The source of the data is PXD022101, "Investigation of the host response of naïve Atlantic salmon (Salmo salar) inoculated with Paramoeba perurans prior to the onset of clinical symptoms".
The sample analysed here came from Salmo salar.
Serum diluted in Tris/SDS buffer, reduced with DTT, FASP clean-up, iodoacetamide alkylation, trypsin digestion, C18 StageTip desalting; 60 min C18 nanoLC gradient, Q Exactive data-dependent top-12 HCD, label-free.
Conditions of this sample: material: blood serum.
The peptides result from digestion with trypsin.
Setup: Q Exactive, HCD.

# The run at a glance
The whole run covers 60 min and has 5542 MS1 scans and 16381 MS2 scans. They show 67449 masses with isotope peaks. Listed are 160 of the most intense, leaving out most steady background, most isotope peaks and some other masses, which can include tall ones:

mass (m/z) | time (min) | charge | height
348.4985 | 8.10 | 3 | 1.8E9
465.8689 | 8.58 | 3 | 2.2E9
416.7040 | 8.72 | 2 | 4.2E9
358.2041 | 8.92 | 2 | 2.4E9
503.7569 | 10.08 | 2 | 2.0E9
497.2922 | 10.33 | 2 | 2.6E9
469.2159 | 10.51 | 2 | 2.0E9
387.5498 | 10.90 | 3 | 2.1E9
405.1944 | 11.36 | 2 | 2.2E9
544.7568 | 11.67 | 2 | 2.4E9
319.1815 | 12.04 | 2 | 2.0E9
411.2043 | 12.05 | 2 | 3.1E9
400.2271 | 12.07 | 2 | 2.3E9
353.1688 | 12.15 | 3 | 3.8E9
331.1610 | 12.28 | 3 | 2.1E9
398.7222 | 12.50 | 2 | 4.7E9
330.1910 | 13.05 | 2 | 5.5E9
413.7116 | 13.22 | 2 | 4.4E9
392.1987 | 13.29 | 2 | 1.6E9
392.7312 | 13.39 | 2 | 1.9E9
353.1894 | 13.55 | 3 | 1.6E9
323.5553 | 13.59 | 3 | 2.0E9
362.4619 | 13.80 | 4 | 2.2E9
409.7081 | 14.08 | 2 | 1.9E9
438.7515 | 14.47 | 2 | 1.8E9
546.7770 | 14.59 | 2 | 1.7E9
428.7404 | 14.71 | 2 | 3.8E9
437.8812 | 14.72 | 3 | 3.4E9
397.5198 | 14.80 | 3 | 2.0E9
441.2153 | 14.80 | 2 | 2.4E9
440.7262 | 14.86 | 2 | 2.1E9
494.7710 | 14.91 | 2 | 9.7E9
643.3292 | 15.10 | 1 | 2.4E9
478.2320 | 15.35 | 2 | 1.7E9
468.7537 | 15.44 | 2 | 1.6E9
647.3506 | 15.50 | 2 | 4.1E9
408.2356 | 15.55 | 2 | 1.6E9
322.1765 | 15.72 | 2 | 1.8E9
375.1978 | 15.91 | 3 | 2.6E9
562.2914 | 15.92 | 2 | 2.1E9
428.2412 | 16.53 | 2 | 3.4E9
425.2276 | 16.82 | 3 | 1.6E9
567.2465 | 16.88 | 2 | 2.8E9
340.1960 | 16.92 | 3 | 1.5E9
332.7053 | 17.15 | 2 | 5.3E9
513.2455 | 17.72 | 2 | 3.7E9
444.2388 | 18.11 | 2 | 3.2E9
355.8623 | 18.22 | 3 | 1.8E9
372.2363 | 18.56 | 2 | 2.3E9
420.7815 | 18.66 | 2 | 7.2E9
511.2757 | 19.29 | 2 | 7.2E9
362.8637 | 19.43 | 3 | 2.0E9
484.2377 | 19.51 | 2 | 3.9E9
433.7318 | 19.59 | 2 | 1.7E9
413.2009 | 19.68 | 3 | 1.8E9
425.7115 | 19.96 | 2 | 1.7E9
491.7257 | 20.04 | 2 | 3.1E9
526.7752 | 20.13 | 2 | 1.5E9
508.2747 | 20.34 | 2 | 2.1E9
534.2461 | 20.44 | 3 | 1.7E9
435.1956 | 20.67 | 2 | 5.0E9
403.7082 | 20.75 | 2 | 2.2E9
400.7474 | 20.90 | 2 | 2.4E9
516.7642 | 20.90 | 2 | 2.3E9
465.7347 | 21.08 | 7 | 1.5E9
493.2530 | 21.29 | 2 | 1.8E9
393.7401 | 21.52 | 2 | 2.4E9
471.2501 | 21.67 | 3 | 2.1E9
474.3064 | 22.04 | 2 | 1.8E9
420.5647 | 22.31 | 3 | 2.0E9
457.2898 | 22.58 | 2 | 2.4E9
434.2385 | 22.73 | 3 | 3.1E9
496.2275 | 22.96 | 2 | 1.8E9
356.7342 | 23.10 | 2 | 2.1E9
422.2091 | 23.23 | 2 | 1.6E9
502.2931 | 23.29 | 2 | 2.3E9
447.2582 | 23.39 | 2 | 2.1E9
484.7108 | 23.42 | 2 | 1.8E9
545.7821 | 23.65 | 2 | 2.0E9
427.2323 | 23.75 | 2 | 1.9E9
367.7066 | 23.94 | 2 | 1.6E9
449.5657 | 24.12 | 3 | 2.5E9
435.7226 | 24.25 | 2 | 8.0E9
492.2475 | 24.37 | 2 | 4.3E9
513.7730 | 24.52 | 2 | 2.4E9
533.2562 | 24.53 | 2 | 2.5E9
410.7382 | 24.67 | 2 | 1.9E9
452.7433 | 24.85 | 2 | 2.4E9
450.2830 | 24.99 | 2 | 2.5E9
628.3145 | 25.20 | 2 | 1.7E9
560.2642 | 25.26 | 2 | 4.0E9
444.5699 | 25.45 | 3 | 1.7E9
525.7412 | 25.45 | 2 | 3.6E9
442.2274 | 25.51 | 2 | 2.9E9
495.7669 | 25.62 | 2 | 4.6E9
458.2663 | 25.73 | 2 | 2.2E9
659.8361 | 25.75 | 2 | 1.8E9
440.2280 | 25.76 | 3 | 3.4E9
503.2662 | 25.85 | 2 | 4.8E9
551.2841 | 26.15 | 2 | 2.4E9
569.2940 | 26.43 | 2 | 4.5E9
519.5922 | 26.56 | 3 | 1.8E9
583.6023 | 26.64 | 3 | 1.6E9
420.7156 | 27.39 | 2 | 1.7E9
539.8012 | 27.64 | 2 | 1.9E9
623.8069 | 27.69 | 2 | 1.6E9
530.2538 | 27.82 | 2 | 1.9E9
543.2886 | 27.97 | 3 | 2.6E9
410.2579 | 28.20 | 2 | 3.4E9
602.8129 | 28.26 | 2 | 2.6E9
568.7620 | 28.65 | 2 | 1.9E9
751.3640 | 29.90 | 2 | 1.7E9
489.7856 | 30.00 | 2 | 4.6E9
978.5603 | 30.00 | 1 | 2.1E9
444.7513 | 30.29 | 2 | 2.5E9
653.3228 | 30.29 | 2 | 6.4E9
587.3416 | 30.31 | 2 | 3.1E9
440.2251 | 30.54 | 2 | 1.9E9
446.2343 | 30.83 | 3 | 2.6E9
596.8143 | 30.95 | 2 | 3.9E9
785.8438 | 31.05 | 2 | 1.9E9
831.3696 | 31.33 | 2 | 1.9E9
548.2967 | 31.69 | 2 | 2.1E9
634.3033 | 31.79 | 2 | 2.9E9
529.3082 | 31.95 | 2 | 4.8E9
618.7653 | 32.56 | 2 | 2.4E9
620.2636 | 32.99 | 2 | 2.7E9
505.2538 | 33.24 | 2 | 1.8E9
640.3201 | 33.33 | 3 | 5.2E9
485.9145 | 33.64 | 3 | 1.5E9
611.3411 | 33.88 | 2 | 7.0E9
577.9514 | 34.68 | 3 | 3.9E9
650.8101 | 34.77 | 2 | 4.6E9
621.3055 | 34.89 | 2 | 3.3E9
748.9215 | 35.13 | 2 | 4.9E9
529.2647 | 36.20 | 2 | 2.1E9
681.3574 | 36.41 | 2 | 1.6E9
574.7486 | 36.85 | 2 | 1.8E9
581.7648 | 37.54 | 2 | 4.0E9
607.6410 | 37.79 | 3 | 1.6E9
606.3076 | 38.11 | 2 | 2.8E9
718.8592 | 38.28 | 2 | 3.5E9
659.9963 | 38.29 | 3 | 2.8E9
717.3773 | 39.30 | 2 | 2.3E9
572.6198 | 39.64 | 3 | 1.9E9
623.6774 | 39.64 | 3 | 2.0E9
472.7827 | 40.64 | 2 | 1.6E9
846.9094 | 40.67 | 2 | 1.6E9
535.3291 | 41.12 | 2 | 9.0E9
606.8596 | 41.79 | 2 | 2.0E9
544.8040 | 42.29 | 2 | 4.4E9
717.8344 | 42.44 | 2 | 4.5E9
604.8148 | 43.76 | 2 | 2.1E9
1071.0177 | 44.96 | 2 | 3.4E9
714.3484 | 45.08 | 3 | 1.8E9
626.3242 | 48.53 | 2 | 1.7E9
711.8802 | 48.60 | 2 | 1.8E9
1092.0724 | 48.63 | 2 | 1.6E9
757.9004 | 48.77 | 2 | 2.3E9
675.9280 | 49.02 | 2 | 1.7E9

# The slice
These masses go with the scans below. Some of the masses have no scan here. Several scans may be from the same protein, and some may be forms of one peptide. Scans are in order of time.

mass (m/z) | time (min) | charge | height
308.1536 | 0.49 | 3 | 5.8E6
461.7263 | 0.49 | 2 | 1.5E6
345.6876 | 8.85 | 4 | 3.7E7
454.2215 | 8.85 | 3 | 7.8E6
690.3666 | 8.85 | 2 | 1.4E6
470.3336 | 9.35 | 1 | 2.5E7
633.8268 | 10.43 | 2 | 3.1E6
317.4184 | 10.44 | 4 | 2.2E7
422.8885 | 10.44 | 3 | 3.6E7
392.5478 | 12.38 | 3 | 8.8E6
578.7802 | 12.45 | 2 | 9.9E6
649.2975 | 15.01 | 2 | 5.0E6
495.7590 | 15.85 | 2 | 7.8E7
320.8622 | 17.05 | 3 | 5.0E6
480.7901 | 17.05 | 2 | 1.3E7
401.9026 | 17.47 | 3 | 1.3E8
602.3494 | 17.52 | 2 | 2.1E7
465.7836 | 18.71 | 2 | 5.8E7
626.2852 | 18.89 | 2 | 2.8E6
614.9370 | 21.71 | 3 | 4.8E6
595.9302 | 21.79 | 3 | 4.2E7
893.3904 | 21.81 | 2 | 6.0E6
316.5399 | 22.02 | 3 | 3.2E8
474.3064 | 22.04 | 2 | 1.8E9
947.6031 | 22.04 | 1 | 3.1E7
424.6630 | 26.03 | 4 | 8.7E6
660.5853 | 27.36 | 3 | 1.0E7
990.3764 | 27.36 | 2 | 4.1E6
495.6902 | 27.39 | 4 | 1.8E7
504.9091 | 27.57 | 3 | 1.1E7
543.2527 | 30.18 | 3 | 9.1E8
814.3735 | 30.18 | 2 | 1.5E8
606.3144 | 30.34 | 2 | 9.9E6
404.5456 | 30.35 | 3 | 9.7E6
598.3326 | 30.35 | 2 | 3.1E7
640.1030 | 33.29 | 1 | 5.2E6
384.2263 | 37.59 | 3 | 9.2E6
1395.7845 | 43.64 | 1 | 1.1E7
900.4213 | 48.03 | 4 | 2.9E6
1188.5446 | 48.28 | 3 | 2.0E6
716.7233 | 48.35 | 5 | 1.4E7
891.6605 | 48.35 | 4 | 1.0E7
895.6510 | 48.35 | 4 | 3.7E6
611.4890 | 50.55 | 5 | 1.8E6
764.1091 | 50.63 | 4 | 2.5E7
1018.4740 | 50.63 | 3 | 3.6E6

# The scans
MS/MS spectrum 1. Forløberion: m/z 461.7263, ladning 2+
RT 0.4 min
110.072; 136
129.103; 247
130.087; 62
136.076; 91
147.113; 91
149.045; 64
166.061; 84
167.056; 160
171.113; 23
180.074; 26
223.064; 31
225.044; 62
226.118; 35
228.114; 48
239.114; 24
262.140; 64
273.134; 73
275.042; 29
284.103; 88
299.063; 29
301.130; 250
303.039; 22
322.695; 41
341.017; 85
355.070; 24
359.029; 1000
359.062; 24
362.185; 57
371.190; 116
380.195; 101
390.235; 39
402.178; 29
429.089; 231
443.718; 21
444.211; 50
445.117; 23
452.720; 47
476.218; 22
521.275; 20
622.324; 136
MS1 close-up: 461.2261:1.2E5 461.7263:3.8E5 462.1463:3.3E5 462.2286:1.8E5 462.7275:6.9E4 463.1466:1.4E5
Labelled peaks:
y1 +K	147.113
y2 +D	262.140
y3 +K	390.235
y4 +M	521.275
y5 +T	622.324
y6^2+ +H	380.195
b2 +YH	301.130
b3 +T	402.178
y1-H2O	129.103
y1-NH3	130.087
y6-H2O^2+	371.190
a2	273.134
prec-H2O^2+	452.720
internal TMKD	476.218
Imm-H	110.072
Imm-Y	136.076
Peptide: YHTMKDK (prob. 0.99)

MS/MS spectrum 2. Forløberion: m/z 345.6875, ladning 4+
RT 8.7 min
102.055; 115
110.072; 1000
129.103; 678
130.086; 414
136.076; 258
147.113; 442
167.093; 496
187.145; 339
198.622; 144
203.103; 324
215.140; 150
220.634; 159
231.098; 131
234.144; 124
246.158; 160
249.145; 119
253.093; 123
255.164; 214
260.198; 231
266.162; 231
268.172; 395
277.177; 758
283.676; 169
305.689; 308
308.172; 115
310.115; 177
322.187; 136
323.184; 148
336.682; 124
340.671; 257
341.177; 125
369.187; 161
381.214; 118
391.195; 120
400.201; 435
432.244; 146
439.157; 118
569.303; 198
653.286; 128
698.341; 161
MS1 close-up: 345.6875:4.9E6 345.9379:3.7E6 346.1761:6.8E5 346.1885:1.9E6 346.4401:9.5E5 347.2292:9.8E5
Labelled peaks:
y1 +K	147.113
y2 +L	260.198
y4 +DH[+57.0215]	569.303
y5 +E	698.341
y6^2+ +T	400.201
b2 +HK	266.162
y1-H2O	129.103
y1-NH3	130.086
y5-H2O^2+	340.671
y6-H2O^2+	391.195
internal EDH[+57.0215]	439.157
Imm-E	102.055
Imm-H	110.072
Peptide: HKTTITEDH[+57.0215]LK (prob. 0.70); else none of these (prob. 0.30)

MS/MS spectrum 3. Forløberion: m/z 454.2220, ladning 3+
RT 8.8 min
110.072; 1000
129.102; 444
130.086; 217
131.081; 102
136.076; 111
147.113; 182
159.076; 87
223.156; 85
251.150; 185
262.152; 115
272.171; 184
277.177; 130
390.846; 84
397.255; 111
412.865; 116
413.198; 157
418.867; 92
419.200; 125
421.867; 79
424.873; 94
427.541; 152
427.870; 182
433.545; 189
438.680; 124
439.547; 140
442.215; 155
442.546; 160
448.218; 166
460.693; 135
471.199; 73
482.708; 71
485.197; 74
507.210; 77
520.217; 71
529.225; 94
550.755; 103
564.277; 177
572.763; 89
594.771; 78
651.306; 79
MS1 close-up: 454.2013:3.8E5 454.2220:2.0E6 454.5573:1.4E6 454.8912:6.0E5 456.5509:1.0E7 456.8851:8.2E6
Labelled peaks: none
Peptide: unidentified

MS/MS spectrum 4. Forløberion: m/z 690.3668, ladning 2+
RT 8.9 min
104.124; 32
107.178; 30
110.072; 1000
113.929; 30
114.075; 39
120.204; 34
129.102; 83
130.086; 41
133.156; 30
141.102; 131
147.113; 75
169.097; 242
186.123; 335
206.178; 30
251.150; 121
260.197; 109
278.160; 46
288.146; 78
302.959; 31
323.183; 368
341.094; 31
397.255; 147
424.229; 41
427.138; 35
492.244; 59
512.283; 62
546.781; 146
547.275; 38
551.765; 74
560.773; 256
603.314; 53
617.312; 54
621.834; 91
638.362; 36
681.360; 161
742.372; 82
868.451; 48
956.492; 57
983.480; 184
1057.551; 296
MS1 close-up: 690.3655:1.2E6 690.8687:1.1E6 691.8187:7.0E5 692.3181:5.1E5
Labelled peaks:
y1 +K	147.113
y2 +L	260.197
y3 +H	397.255
y4 +D	512.283
y6 +TE	742.372
y9 +TTI	1057.551
y10^2+ +K[+57.0215]	621.834
b2 +HK[+57.0215]	323.183
b3 +T	424.229
b5 +TI	638.362
b7 +TE	868.451
b8 +D	983.480
b8^2+	492.244
b9^2+ +H	560.773
b10^2+ +L	617.312
y1-H2O	129.102
y1-NH3	130.086
b9-H2O^2+	551.765
prec-H2O^2+	681.360
internal HL	251.150
Imm-H	110.072
Peptide: HK[+57.0215]TTITEDHLK (prob. 0.70); else none of these (prob. 0.30)

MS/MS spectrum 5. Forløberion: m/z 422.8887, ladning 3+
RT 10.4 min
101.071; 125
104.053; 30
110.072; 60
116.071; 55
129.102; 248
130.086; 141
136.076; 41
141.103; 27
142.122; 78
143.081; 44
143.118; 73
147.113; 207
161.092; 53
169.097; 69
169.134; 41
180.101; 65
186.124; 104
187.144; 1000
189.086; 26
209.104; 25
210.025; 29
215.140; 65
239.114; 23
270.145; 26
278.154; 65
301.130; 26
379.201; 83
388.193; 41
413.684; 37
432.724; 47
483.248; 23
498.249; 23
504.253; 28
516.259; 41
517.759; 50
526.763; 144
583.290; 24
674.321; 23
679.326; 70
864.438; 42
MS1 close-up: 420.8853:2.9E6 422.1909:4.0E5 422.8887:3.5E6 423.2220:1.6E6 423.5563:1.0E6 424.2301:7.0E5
Labelled peaks:
y1 +K	147.113
y2 +M	278.154
y3 +T	379.201
y4 +H	516.259
y5 +Y	679.326
y6 +K[+57.0215]	864.438
y6^2+	432.724
y7^2+ +T	483.248
y8^2+ +S	526.763
b2 +TI	215.140
y1-H2O	129.102
y1-NH3	130.086
y4-H2O	498.249
y8-H2O^2+	517.759
a2	187.144
internal ST-CO	161.092
internal ST	189.086
internal HT	239.114
internal YH	301.130
Imm-M	104.053
Imm-H	110.072
Imm-Y	136.076
Peptide: TISTK[+57.0215]YHTMK (prob. 0.90)

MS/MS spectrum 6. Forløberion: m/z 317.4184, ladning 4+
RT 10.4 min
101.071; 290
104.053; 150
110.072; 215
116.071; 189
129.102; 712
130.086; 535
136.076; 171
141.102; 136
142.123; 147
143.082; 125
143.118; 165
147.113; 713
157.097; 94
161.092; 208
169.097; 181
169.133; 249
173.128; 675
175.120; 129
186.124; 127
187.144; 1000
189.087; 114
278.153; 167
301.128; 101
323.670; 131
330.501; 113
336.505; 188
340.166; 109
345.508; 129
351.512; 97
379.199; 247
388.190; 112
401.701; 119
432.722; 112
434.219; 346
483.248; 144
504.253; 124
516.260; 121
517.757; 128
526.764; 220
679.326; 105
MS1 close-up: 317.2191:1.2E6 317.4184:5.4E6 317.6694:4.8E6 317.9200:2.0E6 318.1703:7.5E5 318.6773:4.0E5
Same neutral mass as scan 5, in a different charge state and at about the same time. Recurring here: that scan's y1, y2, y3, y4, y5, y6^2+, y7^2+ and y8^2+.
Labelled peaks:
y1 +K	147.113
y2 +M	278.153
y3 +T	379.199
y4 +H	516.260
y5 +Y	679.326
y5^2+	340.166
y6^2+ +K[+57.0215]	432.722
y7^2+ +T	483.248
y8^2+ +S	526.764
y8^3+	351.512
y1-H2O	129.102
y1-NH3	130.086
y8-H2O^2+	517.757
a2	187.144
internal ST-CO	161.092
internal ST	189.087
internal YH	301.128
Imm-M	104.053
Imm-H	110.072
Imm-Y	136.076
Peptide: TISTK[+57.0215]YHTMK (prob. 0.90)

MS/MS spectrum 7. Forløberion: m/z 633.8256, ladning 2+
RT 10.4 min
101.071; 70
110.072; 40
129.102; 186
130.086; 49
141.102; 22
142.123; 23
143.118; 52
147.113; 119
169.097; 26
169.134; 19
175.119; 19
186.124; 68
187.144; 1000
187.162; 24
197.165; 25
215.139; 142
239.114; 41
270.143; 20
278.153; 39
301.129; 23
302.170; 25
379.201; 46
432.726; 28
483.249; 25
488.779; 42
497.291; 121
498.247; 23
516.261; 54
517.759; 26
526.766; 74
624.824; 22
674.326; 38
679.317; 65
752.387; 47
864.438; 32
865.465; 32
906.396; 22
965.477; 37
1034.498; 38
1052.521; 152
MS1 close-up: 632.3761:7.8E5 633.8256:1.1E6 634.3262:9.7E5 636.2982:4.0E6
Same neutral mass as scan 5, at another charge and at about the same time. Shared peaks include that scan's y2, y3, y4, y5, y6, y6^2+, y7^2+ and y8^2+.
Labelled peaks:
y1 +K	147.113
y2 +M	278.153
y3 +T	379.201
y4 +H	516.261
y5 +Y	679.317
y6 +K[+57.0215]	864.438
y6^2+	432.726
y7 +T	965.477
y7^2+	483.249
y8 +S	1052.521
y8^2+	526.766
b2 +TI	215.139
b3 +S	302.170
y1-H2O	129.102
y1-NH3	130.086
y4-H2O	498.247
y8-H2O	1034.498
y8-H2O^2+	517.759
a2	187.144
prec-H2O^2+	624.824
internal HT	239.114
internal YH	301.129
Imm-H	110.072
Peptide: TISTK[+57.0215]YHTMK (prob. 0.90)

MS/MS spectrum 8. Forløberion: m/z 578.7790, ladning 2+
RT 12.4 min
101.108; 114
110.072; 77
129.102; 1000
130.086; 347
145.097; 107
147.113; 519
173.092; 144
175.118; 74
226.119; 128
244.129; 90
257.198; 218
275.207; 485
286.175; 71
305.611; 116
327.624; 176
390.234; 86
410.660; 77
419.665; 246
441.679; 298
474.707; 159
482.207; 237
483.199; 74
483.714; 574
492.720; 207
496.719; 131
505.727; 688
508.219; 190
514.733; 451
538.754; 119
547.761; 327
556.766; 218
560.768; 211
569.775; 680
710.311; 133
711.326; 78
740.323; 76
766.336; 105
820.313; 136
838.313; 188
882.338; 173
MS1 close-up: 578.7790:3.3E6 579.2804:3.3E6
Labelled peaks:
y1 +K	147.113
y2 +K	275.207
y3 +D	390.234
b2 +TA	173.092
b3 +L	286.175
b10^2+	505.727
y1-H2O	129.102
y1-NH3	130.086
y2-H2O	257.198
b10-H2O^2+	496.719
a2	145.097
prec-H2O^2+	569.775
Imm-K	101.108
Peptide: TALAGSDIDKK and a calcium ion in place of two protons (+37.947 Da), position not fixed by the fragments (prob. 0.90)

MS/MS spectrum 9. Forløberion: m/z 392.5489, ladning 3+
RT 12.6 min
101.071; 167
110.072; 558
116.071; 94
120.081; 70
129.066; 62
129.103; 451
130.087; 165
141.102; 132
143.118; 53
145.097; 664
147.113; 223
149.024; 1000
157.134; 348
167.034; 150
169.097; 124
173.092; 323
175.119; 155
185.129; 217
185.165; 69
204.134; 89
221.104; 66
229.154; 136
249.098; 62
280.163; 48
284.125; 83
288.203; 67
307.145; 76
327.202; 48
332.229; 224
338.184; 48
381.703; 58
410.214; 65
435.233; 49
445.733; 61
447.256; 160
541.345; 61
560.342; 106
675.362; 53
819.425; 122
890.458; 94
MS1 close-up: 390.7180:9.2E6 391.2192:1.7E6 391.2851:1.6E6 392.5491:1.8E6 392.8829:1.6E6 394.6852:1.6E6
Labelled peaks:
y1 +K	147.113
y2 +K[+57.0215]	332.229
y3 +D	447.256
y4 +I	560.342
y5 +D	675.362
y5^2+	338.184
y6^2+ +S	381.703
y7 +G	819.425
y7^2+	410.214
y8 +A	890.458
y8^2+	445.733
b2 +TA	173.092
y1-H2O	129.103
y1-NH3	130.087
a2	145.097
Peptide: TALAGSDIDK[+57.0215]K (prob. 0.75); else none of these (prob. 0.25)

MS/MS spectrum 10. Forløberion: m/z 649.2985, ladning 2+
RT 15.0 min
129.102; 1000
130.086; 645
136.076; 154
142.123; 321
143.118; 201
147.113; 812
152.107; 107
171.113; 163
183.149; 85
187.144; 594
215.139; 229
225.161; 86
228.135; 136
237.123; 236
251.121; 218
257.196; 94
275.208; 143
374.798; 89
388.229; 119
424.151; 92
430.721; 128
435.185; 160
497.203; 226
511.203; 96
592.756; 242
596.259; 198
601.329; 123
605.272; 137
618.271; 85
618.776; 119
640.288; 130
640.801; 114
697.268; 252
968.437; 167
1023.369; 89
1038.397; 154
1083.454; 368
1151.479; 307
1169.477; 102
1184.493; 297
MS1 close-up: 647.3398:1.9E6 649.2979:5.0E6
Labelled peaks:
y1 +K	147.113
y2 +K	275.208
y4 +YY	601.329
y7 +E[+21.9819]TD	968.437
y8 +D	1083.454
y9 +T	1184.493
y9^2+	592.756
b2 +IT	215.139
b6	697.268
b9 +YYK	1151.479
y1-H2O	129.102
y1-NH3	130.086
y2-H2O	257.196
a2	187.144
prec-H2O^2+	640.288
Imm-Y	136.076
Peptide: ITDETDYYKK, carrying a sodium ion in place of a proton (+21.982 Da) at an undetermined site (prob. 0.90)

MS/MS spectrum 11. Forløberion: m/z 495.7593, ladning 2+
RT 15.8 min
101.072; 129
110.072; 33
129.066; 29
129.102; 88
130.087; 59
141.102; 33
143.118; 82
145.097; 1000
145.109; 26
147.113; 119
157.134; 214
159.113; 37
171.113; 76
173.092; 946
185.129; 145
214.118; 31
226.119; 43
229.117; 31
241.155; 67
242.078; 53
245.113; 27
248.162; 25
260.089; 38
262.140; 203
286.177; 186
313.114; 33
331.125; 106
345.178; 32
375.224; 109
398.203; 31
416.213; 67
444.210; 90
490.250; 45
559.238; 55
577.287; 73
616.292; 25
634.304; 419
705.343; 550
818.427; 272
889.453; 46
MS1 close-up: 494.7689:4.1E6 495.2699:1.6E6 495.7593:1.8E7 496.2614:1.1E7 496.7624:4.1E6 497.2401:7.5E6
Relative to scan 8, this peptide measures about 166.04 Da lighter. The peaks in common include scan 8's b2, b3 and y1.
Labelled peaks:
y1 +K	147.113
y2 +D	262.140
y3 +I	375.224
y4 +D	490.250
y5 +S	577.287
y6 +G	634.304
y7 +A	705.343
y8 +L	818.427
y9 +A	889.453
b2 +TA	173.092
b3 +L	286.177
b7	616.292
y1-H2O	129.102
y1-NH3	130.087
y2-NH3	245.113
a2	145.097
internal AG-CO	101.072
internal AG	129.066
internal AL-CO	157.134
internal AL	185.129
internal DI	229.117
internal GSD-H2O	242.078
internal GSD	260.089
internal AGSD	331.125
Peptide: TALAGSDIDK (prob. 0.99)

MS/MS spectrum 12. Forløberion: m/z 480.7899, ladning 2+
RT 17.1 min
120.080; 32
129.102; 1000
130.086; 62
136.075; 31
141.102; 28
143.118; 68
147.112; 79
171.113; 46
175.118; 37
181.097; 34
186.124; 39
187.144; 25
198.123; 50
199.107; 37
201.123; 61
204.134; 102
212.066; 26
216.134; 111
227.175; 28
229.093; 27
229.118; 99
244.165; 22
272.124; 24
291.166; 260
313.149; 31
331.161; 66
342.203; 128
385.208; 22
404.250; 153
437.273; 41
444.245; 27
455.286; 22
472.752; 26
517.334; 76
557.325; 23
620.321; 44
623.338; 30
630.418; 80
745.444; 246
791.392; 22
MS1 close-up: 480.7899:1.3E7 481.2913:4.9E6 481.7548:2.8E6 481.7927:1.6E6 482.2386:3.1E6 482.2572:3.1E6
Labelled peaks:
y1 +K	147.112
y2 +G	204.134
y3 +S	291.166
y4 +L	404.250
y5 +L	517.334
y6 +L	630.418
y7 +D	745.444
y8^2+ +K	437.273
b2 +SK	216.134
b3 +D	331.161
b4 +L	444.245
b5 +L	557.325
y1-H2O	129.102
y1-NH3	130.086
y2-H2O	186.124
b2-H2O	198.123
b2-NH3	199.107
b3-H2O	313.149
internal LS	201.123
internal LL	227.175
internal DL	229.118
internal DLL	342.203
internal DLLL	455.286
Peptide: SKDLLLSGK (prob. 0.99)

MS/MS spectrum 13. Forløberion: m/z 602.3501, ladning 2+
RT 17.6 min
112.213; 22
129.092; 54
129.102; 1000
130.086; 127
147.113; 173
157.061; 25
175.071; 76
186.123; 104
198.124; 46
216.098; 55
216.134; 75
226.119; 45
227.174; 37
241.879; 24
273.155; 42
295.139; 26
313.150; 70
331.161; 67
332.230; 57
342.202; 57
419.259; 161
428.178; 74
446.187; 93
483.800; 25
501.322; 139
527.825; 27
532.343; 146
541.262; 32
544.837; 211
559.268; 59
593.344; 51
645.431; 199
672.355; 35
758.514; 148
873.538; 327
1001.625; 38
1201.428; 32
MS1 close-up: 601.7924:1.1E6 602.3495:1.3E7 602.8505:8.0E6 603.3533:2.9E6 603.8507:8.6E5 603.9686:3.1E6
Labelled peaks:
y1 +K	147.113
y3 +GK	332.230
y4 +S	419.259
y5 +L	532.343
y6 +L	645.431
y7 +L	758.514
y8 +D	873.538
y9 +K	1001.625
y9^2+	501.322
y10^2+ +S	544.837
b3 +DSK	331.161
b4 +D	446.187
b5 +L	559.268
b6 +L	672.355
y1-H2O	129.102
y1-NH3	130.086
b3-H2O	313.150
b4-H2O	428.178
b5-H2O	541.262
a2	175.071
prec-H2O^2+	593.344
internal GK	186.123
internal SK-H2O	198.124
internal SK	216.134
internal LL	227.174
internal SGK	273.155
internal DLL	342.202
Peptide: DSKDLLLSGKK (prob. 0.99)

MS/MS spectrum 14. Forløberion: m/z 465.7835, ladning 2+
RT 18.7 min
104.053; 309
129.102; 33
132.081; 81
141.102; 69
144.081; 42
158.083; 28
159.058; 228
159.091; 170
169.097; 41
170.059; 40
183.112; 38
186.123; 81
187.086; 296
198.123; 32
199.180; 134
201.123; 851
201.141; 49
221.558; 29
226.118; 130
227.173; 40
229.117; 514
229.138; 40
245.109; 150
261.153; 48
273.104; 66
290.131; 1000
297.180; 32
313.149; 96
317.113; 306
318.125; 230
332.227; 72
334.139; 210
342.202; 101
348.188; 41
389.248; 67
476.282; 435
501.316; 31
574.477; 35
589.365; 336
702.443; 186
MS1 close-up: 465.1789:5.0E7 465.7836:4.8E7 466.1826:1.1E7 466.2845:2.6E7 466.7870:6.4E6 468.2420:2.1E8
Labelled peaks:
y2 +K[+57.0215]K	332.227
y3 +G	389.248
y4 +S	476.282
y5 +L	589.365
y6 +L	702.443
b2 +DL	229.117
b3 +L	342.202
y1-H2O	129.102
a2	201.123
Peptide: DLLLSGK[+57.0215]K (prob. 0.65); else DLLLSGKK[+57.0215] (prob. 0.10); else none of these (prob. 0.25)

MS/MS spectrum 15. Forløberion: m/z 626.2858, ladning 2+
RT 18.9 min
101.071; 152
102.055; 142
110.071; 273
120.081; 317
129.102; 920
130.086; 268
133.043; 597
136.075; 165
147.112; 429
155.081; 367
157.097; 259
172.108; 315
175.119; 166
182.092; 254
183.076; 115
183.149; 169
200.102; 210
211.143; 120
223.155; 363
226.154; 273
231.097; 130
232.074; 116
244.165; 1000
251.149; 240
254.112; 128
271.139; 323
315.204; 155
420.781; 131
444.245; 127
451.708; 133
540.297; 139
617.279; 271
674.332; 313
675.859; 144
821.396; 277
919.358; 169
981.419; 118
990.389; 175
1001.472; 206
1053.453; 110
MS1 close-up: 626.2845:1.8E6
Labelled peaks:
y1 +K	147.112
y2 +P	244.165
y3 +A	315.204
y4 +E	444.245
y6 +TE	674.332
y7 +F	821.396
y8 +C[+57.0215]	981.419
b2 +QA	200.102
b3 +A	271.139
y1-H2O	129.102
y1-NH3	130.086
y2-H2O	226.154
b2-H2O	182.092
b2-NH3	183.076
b3-NH3	254.112
b8-H2O	919.358
b9-H2O	990.389
a1	101.071
a2	172.108
prec-H2O^2+	617.279
internal TE	231.097
internal AC[+57.0215]	232.074
Imm-E	102.055
Imm-F	120.081
Imm-C(cam)	133.043
Peptide: QAAC[+57.0215]FTEEAPK (prob. 0.99)

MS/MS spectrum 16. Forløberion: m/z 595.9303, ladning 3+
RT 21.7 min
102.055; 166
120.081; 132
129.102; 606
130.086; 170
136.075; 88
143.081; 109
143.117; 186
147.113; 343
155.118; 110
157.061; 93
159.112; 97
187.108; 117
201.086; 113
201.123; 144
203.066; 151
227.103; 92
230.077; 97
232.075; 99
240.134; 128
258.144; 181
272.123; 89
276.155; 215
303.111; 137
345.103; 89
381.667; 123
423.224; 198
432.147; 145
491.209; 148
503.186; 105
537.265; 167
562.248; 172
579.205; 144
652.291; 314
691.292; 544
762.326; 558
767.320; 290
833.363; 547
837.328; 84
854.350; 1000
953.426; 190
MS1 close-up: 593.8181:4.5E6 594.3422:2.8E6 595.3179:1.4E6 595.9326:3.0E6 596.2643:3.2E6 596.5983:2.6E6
Labelled peaks:
y1 +K	147.113
y2 +E	276.155
y3 +F	423.224
y4 +N	537.265
y5 +D	652.291
y6 +D	767.320
y7 +S	854.350
y8 +V	953.426
b4	491.209
b5 +A	562.248
b6 +E	691.292
b7 +A	762.326
b7^2+	381.667
b8 +A	833.363
y1-H2O	129.102
y1-NH3	130.086
y2-H2O	258.144
y7-NH3	837.328
internal AA	143.081
internal VS-CO	159.112
internal VS	187.108
internal AE	201.086
internal SD	203.066
internal DN	230.077
internal C[+57.0215]A	232.075
internal AAE	272.123
internal C[+57.0215]AA	303.111
internal DDN	345.103
Imm-E	102.055
Imm-F	120.081
Peptide: KMC[+57.0215]AAEAAVSDDNFEK (prob. 0.99)

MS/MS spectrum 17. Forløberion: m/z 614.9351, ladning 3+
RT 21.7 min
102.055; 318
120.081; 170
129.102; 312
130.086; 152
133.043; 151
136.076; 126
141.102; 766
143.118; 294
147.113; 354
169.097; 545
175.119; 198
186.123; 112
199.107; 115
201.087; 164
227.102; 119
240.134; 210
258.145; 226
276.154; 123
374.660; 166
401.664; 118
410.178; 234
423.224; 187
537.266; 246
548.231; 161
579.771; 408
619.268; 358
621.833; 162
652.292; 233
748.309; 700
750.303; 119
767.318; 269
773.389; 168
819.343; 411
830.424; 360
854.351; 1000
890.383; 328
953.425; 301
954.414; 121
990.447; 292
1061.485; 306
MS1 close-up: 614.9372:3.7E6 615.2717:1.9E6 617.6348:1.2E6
Relative to scan 16, the neutral mass is about 57.01 Da heavier. Shared peaks include that scan's y1, y2, y3, y4, y5, y6, y7 and y8. Shifted by that mass, divided by the ion's charge: that scan's b4 to 548.231, b5 to 619.268, b6 to 748.309, b7 to 819.343, b7^2+ to 410.178.
Labelled peaks:
y1 +K	147.113
y2 +E	276.154
y3 +F	423.224
y4 +N	537.266
y5 +D	652.292
y6 +D	767.318
y7 +S	854.351
y8 +V	953.425
b1 +[+57.0215]-K	186.123
b4 +MC[+57.0215]A	548.231
b5 +A	619.268
b6 +E	748.309
b6^2+	374.660
b7 +A	819.343
b7^2+	410.178
b8 +A	890.383
y1-H2O	129.102
y1-NH3	130.086
y2-H2O	258.145
b7-NH3^2+	401.664
internal AE	201.087
Imm-E	102.055
Imm-F	120.081
Imm-C(cam)	133.043
Peptide: [+57.0215]-KMC[+57.0215]AAEAAVSDDNFEK (prob. 0.65); else K[+57.0215]MC[+57.0215]AAEAAVSDDNFEK (prob. 0.25)

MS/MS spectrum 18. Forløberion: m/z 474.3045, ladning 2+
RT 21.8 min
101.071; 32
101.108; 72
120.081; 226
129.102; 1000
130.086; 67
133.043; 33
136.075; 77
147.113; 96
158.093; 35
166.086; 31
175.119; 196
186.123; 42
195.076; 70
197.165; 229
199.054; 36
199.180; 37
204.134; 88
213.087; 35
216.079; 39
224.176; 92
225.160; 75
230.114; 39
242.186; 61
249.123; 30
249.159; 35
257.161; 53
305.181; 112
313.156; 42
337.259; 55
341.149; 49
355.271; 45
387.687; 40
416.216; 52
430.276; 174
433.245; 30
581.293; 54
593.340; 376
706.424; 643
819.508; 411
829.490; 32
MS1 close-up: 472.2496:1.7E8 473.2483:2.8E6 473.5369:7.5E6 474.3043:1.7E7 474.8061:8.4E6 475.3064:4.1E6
Labelled peaks:
y1 +R	175.119
y4 +GVV	430.276
y5 +Y	593.340
y6 +L	706.424
y7 +L	819.508
b2 +KL	242.186
b3 +L	355.271
y1-NH3	158.093
y2-NH3	257.161
b2-H2O	224.176
b2-NH3	225.160
b3-H2O	337.259
a1	101.108
internal LYGV	433.245
Imm-Y	136.075
Peptide: KLLYGVVR (prob. 0.99)

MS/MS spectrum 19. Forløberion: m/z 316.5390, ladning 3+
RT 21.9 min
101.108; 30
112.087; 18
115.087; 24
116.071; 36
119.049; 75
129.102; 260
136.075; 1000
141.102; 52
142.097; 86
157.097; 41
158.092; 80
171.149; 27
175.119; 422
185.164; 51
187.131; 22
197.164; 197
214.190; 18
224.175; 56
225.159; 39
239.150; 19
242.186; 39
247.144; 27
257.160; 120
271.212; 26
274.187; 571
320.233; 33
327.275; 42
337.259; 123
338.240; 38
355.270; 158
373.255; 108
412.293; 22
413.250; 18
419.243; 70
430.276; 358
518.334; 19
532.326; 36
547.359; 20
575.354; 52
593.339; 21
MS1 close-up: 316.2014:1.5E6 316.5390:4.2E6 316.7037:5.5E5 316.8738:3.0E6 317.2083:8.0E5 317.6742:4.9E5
The same neutral mass as scan 18, at another charge and at about the same time. The peaks in common include that scan's b2, b3, y1, y4 and y5.
Labelled peaks:
y1 +R	175.119
y2 +V	274.187
y3 +V	373.255
y3^2+	187.131
y4 +G	430.276
y5 +Y	593.339
b2 +KL	242.186
b3 +L	355.270
b4 +Y	518.334
b5 +G	575.354
y1-NH3	158.092
y2-NH3	257.160
y4-NH3	413.250
b2-H2O	224.175
b2-NH3	225.159
b3-H2O	337.259
b3-NH3	338.240
a1	101.108
a2	214.190
a3	327.275
a5	547.359
internal GV-CO	129.102
internal GV	157.097
Imm-R-NH3	112.087
Imm-Y	136.075
Peptide: KLLYGVVR (prob. 0.99)

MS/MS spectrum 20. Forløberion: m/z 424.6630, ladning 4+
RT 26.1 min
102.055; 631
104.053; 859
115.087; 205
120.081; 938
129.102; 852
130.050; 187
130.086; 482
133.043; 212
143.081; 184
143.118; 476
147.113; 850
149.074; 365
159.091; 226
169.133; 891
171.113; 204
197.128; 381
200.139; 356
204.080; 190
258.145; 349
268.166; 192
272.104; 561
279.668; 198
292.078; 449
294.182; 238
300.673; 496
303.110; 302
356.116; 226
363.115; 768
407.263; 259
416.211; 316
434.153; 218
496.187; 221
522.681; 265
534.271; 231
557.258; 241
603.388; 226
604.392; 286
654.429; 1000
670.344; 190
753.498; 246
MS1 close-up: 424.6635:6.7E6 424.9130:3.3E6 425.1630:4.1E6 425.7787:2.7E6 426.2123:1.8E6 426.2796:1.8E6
Labelled peaks:
y1 +K	147.113
y8^2+	496.187
b2 +MC[+57.0215]	292.078
b3 +A	363.115
b4 +A	434.153
y1-H2O	129.102
y1-NH3	130.086
y2-H2O	258.145
internal C[+57.0215]AA	303.110
Imm-E	102.055
Imm-M	104.053
Imm-F	120.081
Imm-C(cam)	133.043
Peptide: MC[+57.0215]AAEAAVSDDNFEK plus a calcium ion in place of two protons (+37.947 Da), site not determined (prob. 0.40); else none of these (prob. 0.60)

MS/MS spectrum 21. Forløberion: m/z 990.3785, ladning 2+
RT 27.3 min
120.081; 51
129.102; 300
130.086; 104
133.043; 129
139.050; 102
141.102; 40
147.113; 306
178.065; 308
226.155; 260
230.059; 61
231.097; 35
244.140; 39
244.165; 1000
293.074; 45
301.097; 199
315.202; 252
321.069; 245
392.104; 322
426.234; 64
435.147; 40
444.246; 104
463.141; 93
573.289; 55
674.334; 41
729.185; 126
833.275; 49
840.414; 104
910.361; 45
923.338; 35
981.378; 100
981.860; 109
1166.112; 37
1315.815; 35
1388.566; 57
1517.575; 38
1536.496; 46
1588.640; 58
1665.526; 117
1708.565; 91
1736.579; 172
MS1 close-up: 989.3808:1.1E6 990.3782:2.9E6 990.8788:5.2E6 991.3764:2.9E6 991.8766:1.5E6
Against scan 15, the neutral mass is about 728.19 Da heavier. Shared peaks include that scan's y1, y2, y3, y4 and y6.
Labelled peaks:
y1 +K	147.113
y2 +P	244.165
y3 +A	315.202
y4 +E	444.246
y5 +E	573.289
y6 +T	674.334
y14	1588.640
y16^2+ +C[+57.0215]A	910.361
b2 +C[+57.0215]C[+57.0215]	321.069
b3 +A	392.104
b4 +A	463.141
b6 +E[+21.9819]D	729.185
b13	1536.496
b15 +EA	1736.579
y1-H2O	129.102
y1-NH3	130.086
y2-H2O	226.155
y4-H2O	426.234
a1	133.043
a2	293.074
a4	435.147
prec-H2O^2+	981.378
prec-NH3^2+	981.860
internal TE	231.097
Imm-F	120.081
Peptide: C[+57.0215]C[+57.0215]AAEDQAAC[+57.0215]FTEEAPK with a sodium ion in place of a proton (+21.982 Da); the site is not settled (prob. 0.90)

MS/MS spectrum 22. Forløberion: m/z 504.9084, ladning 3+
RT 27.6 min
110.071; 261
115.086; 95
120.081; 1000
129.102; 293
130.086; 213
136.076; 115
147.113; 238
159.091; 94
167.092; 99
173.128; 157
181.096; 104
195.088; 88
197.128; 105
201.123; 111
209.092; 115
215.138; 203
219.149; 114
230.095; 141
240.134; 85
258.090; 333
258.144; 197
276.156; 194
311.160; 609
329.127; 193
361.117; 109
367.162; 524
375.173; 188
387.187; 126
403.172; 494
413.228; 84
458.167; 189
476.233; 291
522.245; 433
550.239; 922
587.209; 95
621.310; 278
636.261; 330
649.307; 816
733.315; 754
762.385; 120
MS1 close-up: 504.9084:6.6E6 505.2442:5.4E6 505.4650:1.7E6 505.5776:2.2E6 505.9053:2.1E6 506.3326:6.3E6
Labelled peaks:
y1 +K	147.113
y2 +E	276.156
y4 +AE	476.233
y5 +C[+57.0215]	636.261
y6 +P	733.315
y6^2+	367.162
y1-H2O	129.102
y1-NH3	130.086
y2-H2O	258.144
y3-H2O	387.187
b2-H2O	209.092
b4-H2O	403.172
b5-H2O	550.239
b6-H2O	649.307
b7-H2O	762.385
internal GH-CO	167.092
internal GH	195.088
internal PC[+57.0215]-CO	230.095
internal PC[+57.0215]	258.090
internal PC[+57.0215]A	329.127
internal C[+57.0215]AE	361.117
internal PC[+57.0215]AE	458.167
internal PC[+57.0215]AEE	587.209
Imm-H	110.071
Imm-F	120.081
Peptide: EPGHFVLPC[+57.0215]AEEK (prob. 0.90)

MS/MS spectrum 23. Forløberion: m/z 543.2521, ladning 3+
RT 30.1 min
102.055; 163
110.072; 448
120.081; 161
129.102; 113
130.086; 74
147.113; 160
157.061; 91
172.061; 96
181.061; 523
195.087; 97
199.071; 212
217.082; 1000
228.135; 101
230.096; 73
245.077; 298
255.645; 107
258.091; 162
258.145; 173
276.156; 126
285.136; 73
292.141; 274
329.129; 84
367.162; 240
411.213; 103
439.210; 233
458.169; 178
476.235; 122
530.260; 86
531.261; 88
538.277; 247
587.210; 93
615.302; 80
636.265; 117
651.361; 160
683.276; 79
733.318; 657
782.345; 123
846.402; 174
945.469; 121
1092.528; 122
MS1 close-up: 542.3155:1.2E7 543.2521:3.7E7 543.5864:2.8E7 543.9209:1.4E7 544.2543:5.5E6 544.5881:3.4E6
Relative to scan 22, the neutral mass is about 115.03 Da heavier. The peaks in common include scan 22's y1, y2, y4, y5, y6 and y6^2+.
Labelled peaks:
y1 +K	147.113
y2 +E	276.156
y4 +AE	476.235
y5 +C[+57.0215]	636.265
y6 +P	733.318
y6^2+	367.162
y7 +L	846.402
y8 +V	945.469
y10^2+ +HF	615.302
b2 +DE	245.077
b6	683.276
b7 +V	782.345
y1-H2O	129.102
y1-NH3	130.086
y2-H2O	258.145
b8-H2O^2+	439.210
a2	217.082
internal GH	195.087
internal PC[+57.0215]-CO	230.096
internal PC[+57.0215]	258.091
internal HF	285.136
internal PGH	292.141
internal PC[+57.0215]A	329.129
internal PC[+57.0215]AE	458.169
internal PGHFV	538.277
internal PC[+57.0215]AEE	587.210
internal PGHFVL	651.361
Imm-E	102.055
Imm-H	110.072
Imm-F	120.081
Peptide: DEPGHFVLPC[+57.0215]AEEK (prob. 0.99)

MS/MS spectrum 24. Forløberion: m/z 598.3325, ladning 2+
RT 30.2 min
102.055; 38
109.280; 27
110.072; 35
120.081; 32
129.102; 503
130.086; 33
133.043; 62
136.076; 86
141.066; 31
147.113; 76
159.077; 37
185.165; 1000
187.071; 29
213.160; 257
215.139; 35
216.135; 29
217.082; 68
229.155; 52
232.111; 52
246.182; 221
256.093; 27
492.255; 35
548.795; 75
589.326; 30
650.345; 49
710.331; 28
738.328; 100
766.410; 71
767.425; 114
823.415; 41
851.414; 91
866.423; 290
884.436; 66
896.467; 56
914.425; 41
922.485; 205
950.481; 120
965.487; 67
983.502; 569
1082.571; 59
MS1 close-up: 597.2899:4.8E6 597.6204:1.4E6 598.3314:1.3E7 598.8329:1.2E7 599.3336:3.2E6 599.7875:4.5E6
Labelled peaks:
y2 +KV	246.182
y7	767.425
y8 +E	896.467
y9 +S	983.502
y9^2+	492.255
y10 +V	1082.571
b2 +LV	213.160
b7	738.328
b8 +L	851.414
b9 +V	950.481
y2-NH3	229.155
y9-H2O	965.487
a2	185.165
a7	710.331
a8	823.415
a9	922.485
prec-H2O^2+	589.326
internal SA-H2O	141.066
internal SA	159.077
internal SE	217.082
Imm-E	102.055
Peptide: LVSESAELVKV + a sodium ion in place of a proton (+21.982 Da) (site open) (prob. 0.90)

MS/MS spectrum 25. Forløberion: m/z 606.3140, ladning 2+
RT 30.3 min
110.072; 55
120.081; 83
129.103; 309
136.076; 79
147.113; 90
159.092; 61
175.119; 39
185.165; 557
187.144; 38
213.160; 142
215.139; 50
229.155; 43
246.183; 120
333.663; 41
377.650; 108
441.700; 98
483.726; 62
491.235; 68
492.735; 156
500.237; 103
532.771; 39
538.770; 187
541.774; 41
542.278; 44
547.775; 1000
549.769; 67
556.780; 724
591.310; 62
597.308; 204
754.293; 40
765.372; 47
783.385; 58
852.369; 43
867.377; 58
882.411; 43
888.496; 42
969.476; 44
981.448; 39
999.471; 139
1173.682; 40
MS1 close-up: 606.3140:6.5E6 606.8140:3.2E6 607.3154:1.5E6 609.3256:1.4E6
Compared with scan 24, the neutral mass is about 15.96 Da heavier. Shared peaks include that scan's b2 and y2. Moved by the same mass, divided by the ion's charge: scan 24's b7 to 754.293, b8 to 867.377, y7 to 783.385, y9 to 999.471, y9^2+ to 500.237.
Labelled peaks:
y2 +KV	246.183
y7	783.385
y9 +SE	999.471
y9^2+	500.237
y10^2+ +V	549.769
b2 +LV	213.160
b7	754.293
b8 +L	867.377
b10^2+ +VK	547.775
y2-NH3	229.155
y9-H2O	981.448
y9-H2O^2+	491.235
b10-H2O^2+	538.770
a2	185.165
prec-H2O^2+	597.308
Peptide: LVSESAELVKV plus a calcium ion in place of two protons (+37.947 Da), site not determined (prob. 0.90)

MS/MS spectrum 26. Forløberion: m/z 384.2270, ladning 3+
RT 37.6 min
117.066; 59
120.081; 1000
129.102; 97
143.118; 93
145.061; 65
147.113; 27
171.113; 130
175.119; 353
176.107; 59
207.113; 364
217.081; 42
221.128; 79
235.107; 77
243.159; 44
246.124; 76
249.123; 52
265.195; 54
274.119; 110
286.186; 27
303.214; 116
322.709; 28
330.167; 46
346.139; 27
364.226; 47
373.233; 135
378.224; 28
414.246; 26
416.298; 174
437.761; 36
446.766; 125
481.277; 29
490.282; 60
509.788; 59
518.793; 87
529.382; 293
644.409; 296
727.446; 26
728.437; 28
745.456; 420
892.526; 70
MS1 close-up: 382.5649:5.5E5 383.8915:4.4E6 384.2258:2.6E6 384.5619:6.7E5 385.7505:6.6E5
Labelled peaks:
y1 +R	175.119
y2 +K	303.214
y3 +L	416.298
y6 +DIT	745.456
y6^2+	373.233
y2-NH3	286.186
y6-H2O	727.446
y6-NH3	728.437
y6-H2O^2+	364.226
b2-H2O	274.119
internal DIT	330.167
Peptide: YQLDITLKR via the M+1 peak (prob. 0.80); else none of these (prob. 0.20)

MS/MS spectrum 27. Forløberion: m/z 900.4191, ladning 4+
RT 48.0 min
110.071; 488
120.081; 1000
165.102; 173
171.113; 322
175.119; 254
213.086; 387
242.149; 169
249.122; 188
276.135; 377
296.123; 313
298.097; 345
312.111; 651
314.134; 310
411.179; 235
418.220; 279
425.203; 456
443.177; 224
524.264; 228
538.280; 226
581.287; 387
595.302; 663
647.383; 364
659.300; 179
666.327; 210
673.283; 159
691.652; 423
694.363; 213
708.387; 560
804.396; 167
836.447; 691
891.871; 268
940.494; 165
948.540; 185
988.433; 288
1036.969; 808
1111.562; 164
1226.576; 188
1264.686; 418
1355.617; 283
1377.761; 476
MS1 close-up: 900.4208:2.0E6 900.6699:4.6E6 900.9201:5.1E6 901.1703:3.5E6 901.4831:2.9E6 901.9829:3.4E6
Labelled peaks: none
Peptide: no confident match

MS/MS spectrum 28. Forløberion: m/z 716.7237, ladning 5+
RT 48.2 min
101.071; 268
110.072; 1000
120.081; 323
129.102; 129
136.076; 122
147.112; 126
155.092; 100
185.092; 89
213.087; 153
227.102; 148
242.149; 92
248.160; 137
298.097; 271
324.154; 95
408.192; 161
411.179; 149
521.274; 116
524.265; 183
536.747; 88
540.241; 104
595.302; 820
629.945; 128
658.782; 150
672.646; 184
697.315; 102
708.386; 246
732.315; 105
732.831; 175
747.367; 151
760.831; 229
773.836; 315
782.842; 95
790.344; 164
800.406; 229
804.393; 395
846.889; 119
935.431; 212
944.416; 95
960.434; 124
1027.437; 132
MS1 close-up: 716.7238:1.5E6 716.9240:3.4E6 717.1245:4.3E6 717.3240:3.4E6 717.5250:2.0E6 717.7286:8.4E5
Labelled peaks:
y1 +K	147.112
y2 +T	248.160
y3 +C[+57.0215]	408.192
y4 +L	521.274
y6 +PE	747.367
y7 +G	804.393
y8 +M	935.431
y9^2+ +H	536.747
y12^2+ +SSF	697.315
y13^2+ +A	732.831
y14^2+ +D	790.344
y15^2+ +L	846.889
y18^3+ +PPE	672.646
b2 +HC[+57.0215]	298.097
b3 +I	411.179
b4 +L	524.265
b5 +A	595.302
b6 +I	708.386
b11^2+	658.782
b12^2+ +F	732.315
b13^2+ +T	782.842
b16^2+ +PPE	944.416
y1-H2O	129.102
b13-H2O^2+	773.836
internal PE	227.102
internal IQ	242.149
internal PPE	324.154
Imm-Q	101.071
Imm-H	110.072
Imm-F	120.081
Peptide: HC[+57.0215]ILAIQPDTEFTPPELDASSFHMGPELC[+57.0215]TK, carrying a calcium ion in place of two protons (+37.947 Da) at an undetermined site (prob. 0.90)

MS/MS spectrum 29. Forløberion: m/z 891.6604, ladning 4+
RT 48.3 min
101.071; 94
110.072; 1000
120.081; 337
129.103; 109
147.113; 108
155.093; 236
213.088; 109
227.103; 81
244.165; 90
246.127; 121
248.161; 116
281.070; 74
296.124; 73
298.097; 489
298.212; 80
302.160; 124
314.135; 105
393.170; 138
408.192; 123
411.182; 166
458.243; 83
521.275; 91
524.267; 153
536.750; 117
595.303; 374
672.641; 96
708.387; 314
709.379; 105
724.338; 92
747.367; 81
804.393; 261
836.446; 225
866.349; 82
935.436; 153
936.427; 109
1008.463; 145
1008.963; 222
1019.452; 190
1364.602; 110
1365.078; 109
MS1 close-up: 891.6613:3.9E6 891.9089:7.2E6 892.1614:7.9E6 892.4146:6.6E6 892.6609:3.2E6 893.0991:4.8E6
Against scan 28, the neutral mass is about 15.97 Da lighter. The peaks in common include that scan's y2, y3, y4, y6, y7, y8, y9^2+ and y18^3+. Shifted by that mass, divided by the ion's charge: scan 28's b12^2+ to 724.338, b16^2+ to 936.427.
Labelled peaks:
y1 +K	147.113
y2 +T	248.161
y3 +C[+57.0215]	408.192
y4 +L	521.275
y6 +PE	747.367
y7 +G	804.393
y8 +M	935.436
y9^2+ +H	536.750
y18^2+	1008.463
y18^3+	672.641
y24^2+	1364.602
b2 +HC[+57.0215]	298.097
b3 +I	411.182
b4 +L	524.267
b5 +A	595.303
b6 +I	708.387
b7 +Q	836.446
b12^2+	724.338
b16^2+	936.427
y1-H2O	129.103
b3-H2O	393.170
b8-H2O^2+	458.243
internal PD	213.088
internal PE	227.103
internal PDT-H2O	296.124
internal ILA	298.212
internal PDT	314.135
Imm-Q	101.071
Imm-H	110.072
Imm-F	120.081
y18^2+ iso1	1008.963
Peptide: HC[+57.0215]ILAIQPDTEFTPPELDASSFHMGPELC[+57.0215]TK with a sodium ion in place of a proton (+21.982 Da) (unlocalised) (prob. 0.90)

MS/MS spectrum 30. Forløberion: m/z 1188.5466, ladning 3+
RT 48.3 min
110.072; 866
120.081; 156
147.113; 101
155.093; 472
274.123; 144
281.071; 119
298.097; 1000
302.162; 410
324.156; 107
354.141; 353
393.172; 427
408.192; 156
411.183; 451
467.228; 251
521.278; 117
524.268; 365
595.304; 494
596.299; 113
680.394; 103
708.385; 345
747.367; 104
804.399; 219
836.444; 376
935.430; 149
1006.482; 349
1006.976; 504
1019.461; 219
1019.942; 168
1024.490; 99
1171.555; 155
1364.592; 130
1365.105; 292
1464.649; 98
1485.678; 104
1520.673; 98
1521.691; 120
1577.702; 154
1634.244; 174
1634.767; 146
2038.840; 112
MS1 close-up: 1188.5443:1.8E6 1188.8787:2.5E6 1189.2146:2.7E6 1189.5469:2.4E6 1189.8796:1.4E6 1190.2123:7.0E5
Labelled peaks:
y1 +K	147.113
y3 +C[+57.0215]T	408.192
y4 +L	521.278
y6 +PE	747.367
y7 +G	804.399
y8 +M	935.430
y13	1464.649
y24^2+	1364.592
y27^2+ +AIQ	1520.673
b2 +HC[+57.0215]	298.097
b3 +I	411.183
b4 +L	524.268
b5 +A	595.304
b6 +I	708.385
b7 +Q	836.444
b3-H2O	393.172
a6	680.394
internal C[+57.0215]I	274.123
internal PPE	324.156
Imm-H	110.072
Imm-F	120.081
y24^2+ iso1	1365.105
Peptide: HC[+57.0215]ILAIQPDTEFTPPELDASSFHMGPELC[+57.0215]TK + a sodium ion in place of a proton (+21.982 Da) (site open) (prob. 0.40); else none of these (prob. 0.60)

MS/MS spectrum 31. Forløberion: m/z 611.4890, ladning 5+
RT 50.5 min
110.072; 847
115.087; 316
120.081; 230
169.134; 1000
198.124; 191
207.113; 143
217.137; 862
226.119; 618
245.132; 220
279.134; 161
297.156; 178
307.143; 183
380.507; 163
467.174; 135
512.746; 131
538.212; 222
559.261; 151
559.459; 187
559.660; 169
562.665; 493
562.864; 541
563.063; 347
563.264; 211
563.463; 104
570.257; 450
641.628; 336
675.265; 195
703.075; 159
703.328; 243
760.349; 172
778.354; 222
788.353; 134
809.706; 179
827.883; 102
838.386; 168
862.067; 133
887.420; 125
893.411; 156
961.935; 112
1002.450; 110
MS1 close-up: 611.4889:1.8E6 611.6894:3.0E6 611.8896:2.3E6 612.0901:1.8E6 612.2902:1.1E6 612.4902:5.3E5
Labelled peaks:
y2 +C[+57.0215]K	307.143
y3 +C[+57.0215]	467.174
y4 +A	538.212
y5 +H	675.265
y6 +L	788.353
y7 +V	887.420
y8 +D	1002.450
y9^2+ +H	570.257
y9^3+	380.507
y13^2+	778.354
y14^2+ +V	827.883
y15^2+ +M	893.411
y16^2+ +H	961.935
y16^3+	641.628
y19^3+ +DQL	760.349
y21^3+ +SF	838.386
y22^3+ +A	862.067
y24^5+ +PQ	562.665
b2 +IM	245.132
a2	217.137
internal PQ-CO	198.124
internal PQ	226.119
internal PQA	297.156
Imm-H	110.072
Imm-F	120.081
y24^5+ iso1	562.864
y24^5+ iso2	563.063
y24^5+ iso3	563.264
Peptide: IMPQASFDQLHMVSETVHDVLHAC[+57.0215]C[+57.0215]K (prob. 0.99)

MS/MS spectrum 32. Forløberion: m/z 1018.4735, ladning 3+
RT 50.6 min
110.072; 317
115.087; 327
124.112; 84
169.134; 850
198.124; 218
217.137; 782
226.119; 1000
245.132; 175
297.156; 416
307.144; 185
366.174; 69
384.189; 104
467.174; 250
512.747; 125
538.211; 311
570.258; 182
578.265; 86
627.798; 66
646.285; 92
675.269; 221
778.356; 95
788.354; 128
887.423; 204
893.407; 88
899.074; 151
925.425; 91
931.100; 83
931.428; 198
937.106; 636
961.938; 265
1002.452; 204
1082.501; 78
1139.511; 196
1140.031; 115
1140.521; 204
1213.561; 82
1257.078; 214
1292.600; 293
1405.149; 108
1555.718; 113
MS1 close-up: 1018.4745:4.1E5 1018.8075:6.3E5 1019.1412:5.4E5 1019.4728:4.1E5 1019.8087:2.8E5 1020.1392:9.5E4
Same neutral mass as scan 31, at another charge and at about the same time. Shared peaks include that scan's y5, y6, y7, y8, y9^2+, y13^2+, y15^2+ and y16^2+.
Labelled peaks:
y2 +C[+57.0215]K	307.144
y3 +C[+57.0215]	467.174
y4 +A	538.211
y5 +H	675.269
y6 +L	788.354
y7 +V	887.423
y8 +D	1002.452
y9 +H	1139.511
y9^2+	570.258
y13^2+	778.356
y15^2+ +MV	893.407
y16^2+ +H	961.938
y18^2+ +QL	1082.501
y19^2+ +D	1140.031
y20^2+ +F	1213.561
y21^2+ +S	1257.078
y22^2+ +A	1292.600
y24^2+ +PQ	1405.149
y24^3+	937.106
b2 +IM	245.132
a2	217.137
internal PQ-CO	198.124
internal PQ	226.119
internal PQA	297.156
internal PQAS	384.189
internal PQASFD	646.285
Imm-H	110.072
y9 iso1	1140.521
Peptide: IMPQASFDQLHMVSETVHDVLHAC[+57.0215]C[+57.0215]K (prob. 0.99)

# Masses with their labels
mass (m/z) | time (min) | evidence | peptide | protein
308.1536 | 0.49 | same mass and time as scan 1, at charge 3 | YHTMKDK | alb2
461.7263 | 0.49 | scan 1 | YHTMKDK | alb2
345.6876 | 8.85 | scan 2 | HKTTITEDH[+57.0215]LK (uncertain) | alb2 (or a close relative), if the peptide is right
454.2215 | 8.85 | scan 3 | unlabelled | -
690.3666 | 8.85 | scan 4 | HK[+57.0215]TTITEDHLK (uncertain) | alb2 (or a close relative), if the peptide is right
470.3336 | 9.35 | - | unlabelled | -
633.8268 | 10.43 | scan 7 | TISTK[+57.0215]YHTMK | alb2 (or a close relative)
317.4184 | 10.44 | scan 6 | TISTK[+57.0215]YHTMK | alb2 (or a close relative)
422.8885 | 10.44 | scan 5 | TISTK[+57.0215]YHTMK | alb2 (or a close relative)
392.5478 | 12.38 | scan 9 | TALAGSDIDK[+57.0215]K (uncertain) | alb2 (or a close relative), if the peptide is right
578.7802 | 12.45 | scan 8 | TALAGSDIDKK with a calcium ion in place of two protons (+37.947 Da); the site is not settled | alb2 (or a close relative)
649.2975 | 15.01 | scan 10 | ITDETDYYKK + a sodium ion in place of a proton (+21.982 Da) (site open) | alb2 (or a close relative)
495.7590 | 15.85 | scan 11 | TALAGSDIDK | alb2 (or a close relative)
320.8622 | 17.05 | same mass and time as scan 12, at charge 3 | SKDLLLSGK | alb2 (or a close relative)
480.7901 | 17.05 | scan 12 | SKDLLLSGK | alb2 (or a close relative)
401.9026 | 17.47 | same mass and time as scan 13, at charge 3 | DSKDLLLSGKK | alb2 (or a close relative)
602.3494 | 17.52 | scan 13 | DSKDLLLSGKK | alb2 (or a close relative)
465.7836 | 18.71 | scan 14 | DLLLSGK[+57.0215]K (uncertain) | alb2 (or a close relative), if the peptide is right
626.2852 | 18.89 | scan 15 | QAAC[+57.0215]FTEEAPK | alb2 (or a close relative)
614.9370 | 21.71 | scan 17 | [+57.0215]-KMC[+57.0215]AAEAAVSDDNFEK (site uncertain) | alb2
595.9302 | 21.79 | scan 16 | KMC[+57.0215]AAEAAVSDDNFEK | alb2
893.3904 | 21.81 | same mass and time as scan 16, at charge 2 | KMC[+57.0215]AAEAAVSDDNFEK | alb2
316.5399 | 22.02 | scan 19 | KLLYGVVR | alb2 (or a close relative)
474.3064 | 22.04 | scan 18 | KLLYGVVR | alb2 (or a close relative)
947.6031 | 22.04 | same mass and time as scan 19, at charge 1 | KLLYGVVR | alb2 (or a close relative)
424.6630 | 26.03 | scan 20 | MC[+57.0215]AAEAAVSDDNFEK plus a calcium ion in place of two protons (+37.947 Da), site not determined (only a guess) | alb2, if the peptide is right
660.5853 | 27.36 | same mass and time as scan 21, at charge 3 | C[+57.0215]C[+57.0215]AAEDQAAC[+57.0215]FTEEAPK + a sodium ion in place of a proton (+21.982 Da) (site open) | alb2 (or a close relative)
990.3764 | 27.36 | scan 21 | C[+57.0215]C[+57.0215]AAEDQAAC[+57.0215]FTEEAPK with a sodium ion in place of a proton (+21.982 Da); the site is not settled | alb2 (or a close relative)
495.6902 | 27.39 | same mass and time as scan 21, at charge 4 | C[+57.0215]C[+57.0215]AAEDQAAC[+57.0215]FTEEAPK and a sodium ion in place of a proton (+21.982 Da), position not fixed by the fragments | alb2 (or a close relative)
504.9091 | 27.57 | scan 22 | EPGHFVLPC[+57.0215]AEEK | alb2
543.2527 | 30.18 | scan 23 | DEPGHFVLPC[+57.0215]AEEK | alb2
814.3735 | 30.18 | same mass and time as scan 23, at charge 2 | DEPGHFVLPC[+57.0215]AEEK | alb2
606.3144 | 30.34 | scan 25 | LVSESAELVKV and a calcium ion in place of two protons (+37.947 Da), position not fixed by the fragments | alb2 (or a close relative)
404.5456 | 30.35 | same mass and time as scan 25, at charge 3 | LVSESAELVKV with a calcium ion in place of two protons (+37.947 Da) (unlocalised) | alb2 (or a close relative)
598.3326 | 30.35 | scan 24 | LVSESAELVKV with a sodium ion in place of a proton (+21.982 Da); the site is not settled | alb2 (or a close relative)
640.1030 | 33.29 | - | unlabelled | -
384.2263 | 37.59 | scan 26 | YQLDITLKR via the M+1 peak (uncertain) | -
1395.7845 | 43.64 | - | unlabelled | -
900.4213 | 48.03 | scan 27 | unlabelled | -
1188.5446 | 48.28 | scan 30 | HC[+57.0215]ILAIQPDTEFTPPELDASSFHMGPELC[+57.0215]TK and a sodium ion in place of a proton (+21.982 Da), position not fixed by the fragments (only a guess) | alb2 (or a close relative), if the peptide is right
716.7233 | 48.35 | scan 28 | HC[+57.0215]ILAIQPDTEFTPPELDASSFHMGPELC[+57.0215]TK + a calcium ion in place of two protons (+37.947 Da) (site open) | alb2 (or a close relative)
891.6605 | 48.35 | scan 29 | HC[+57.0215]ILAIQPDTEFTPPELDASSFHMGPELC[+57.0215]TK and a sodium ion in place of a proton (+21.982 Da), position not fixed by the fragments | alb2 (or a close relative)
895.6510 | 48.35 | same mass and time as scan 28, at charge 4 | HC[+57.0215]ILAIQPDTEFTPPELDASSFHMGPELC[+57.0215]TK + a calcium ion in place of two protons (+37.947 Da) (site open) | alb2 (or a close relative)
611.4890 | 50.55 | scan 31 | IMPQASFDQLHMVSETVHDVLHAC[+57.0215]C[+57.0215]K | alb2 (or a close relative)
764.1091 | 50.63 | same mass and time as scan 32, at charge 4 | IMPQASFDQLHMVSETVHDVLHAC[+57.0215]C[+57.0215]K | alb2 (or a close relative)
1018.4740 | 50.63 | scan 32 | IMPQASFDQLHMVSETVHDVLHAC[+57.0215]C[+57.0215]K | alb2 (or a close relative)

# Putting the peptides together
- Scans 1, 5, 6, 7, 8, 10, 11, 12, 13, 15, 16, 17, 18, 19, 21, 22, 23, 24, 25, 28, 29, 31 and 32: 16 peptides of Albumin 2 (alb2, Q03156). These scans cover residues 392-427, 436-475, 509-557 and 569-608 of its 608 residues. 12 of the peptides could also come from a close relative. Scans 2, 4, 9, 14, 20 and 30 may belong here too.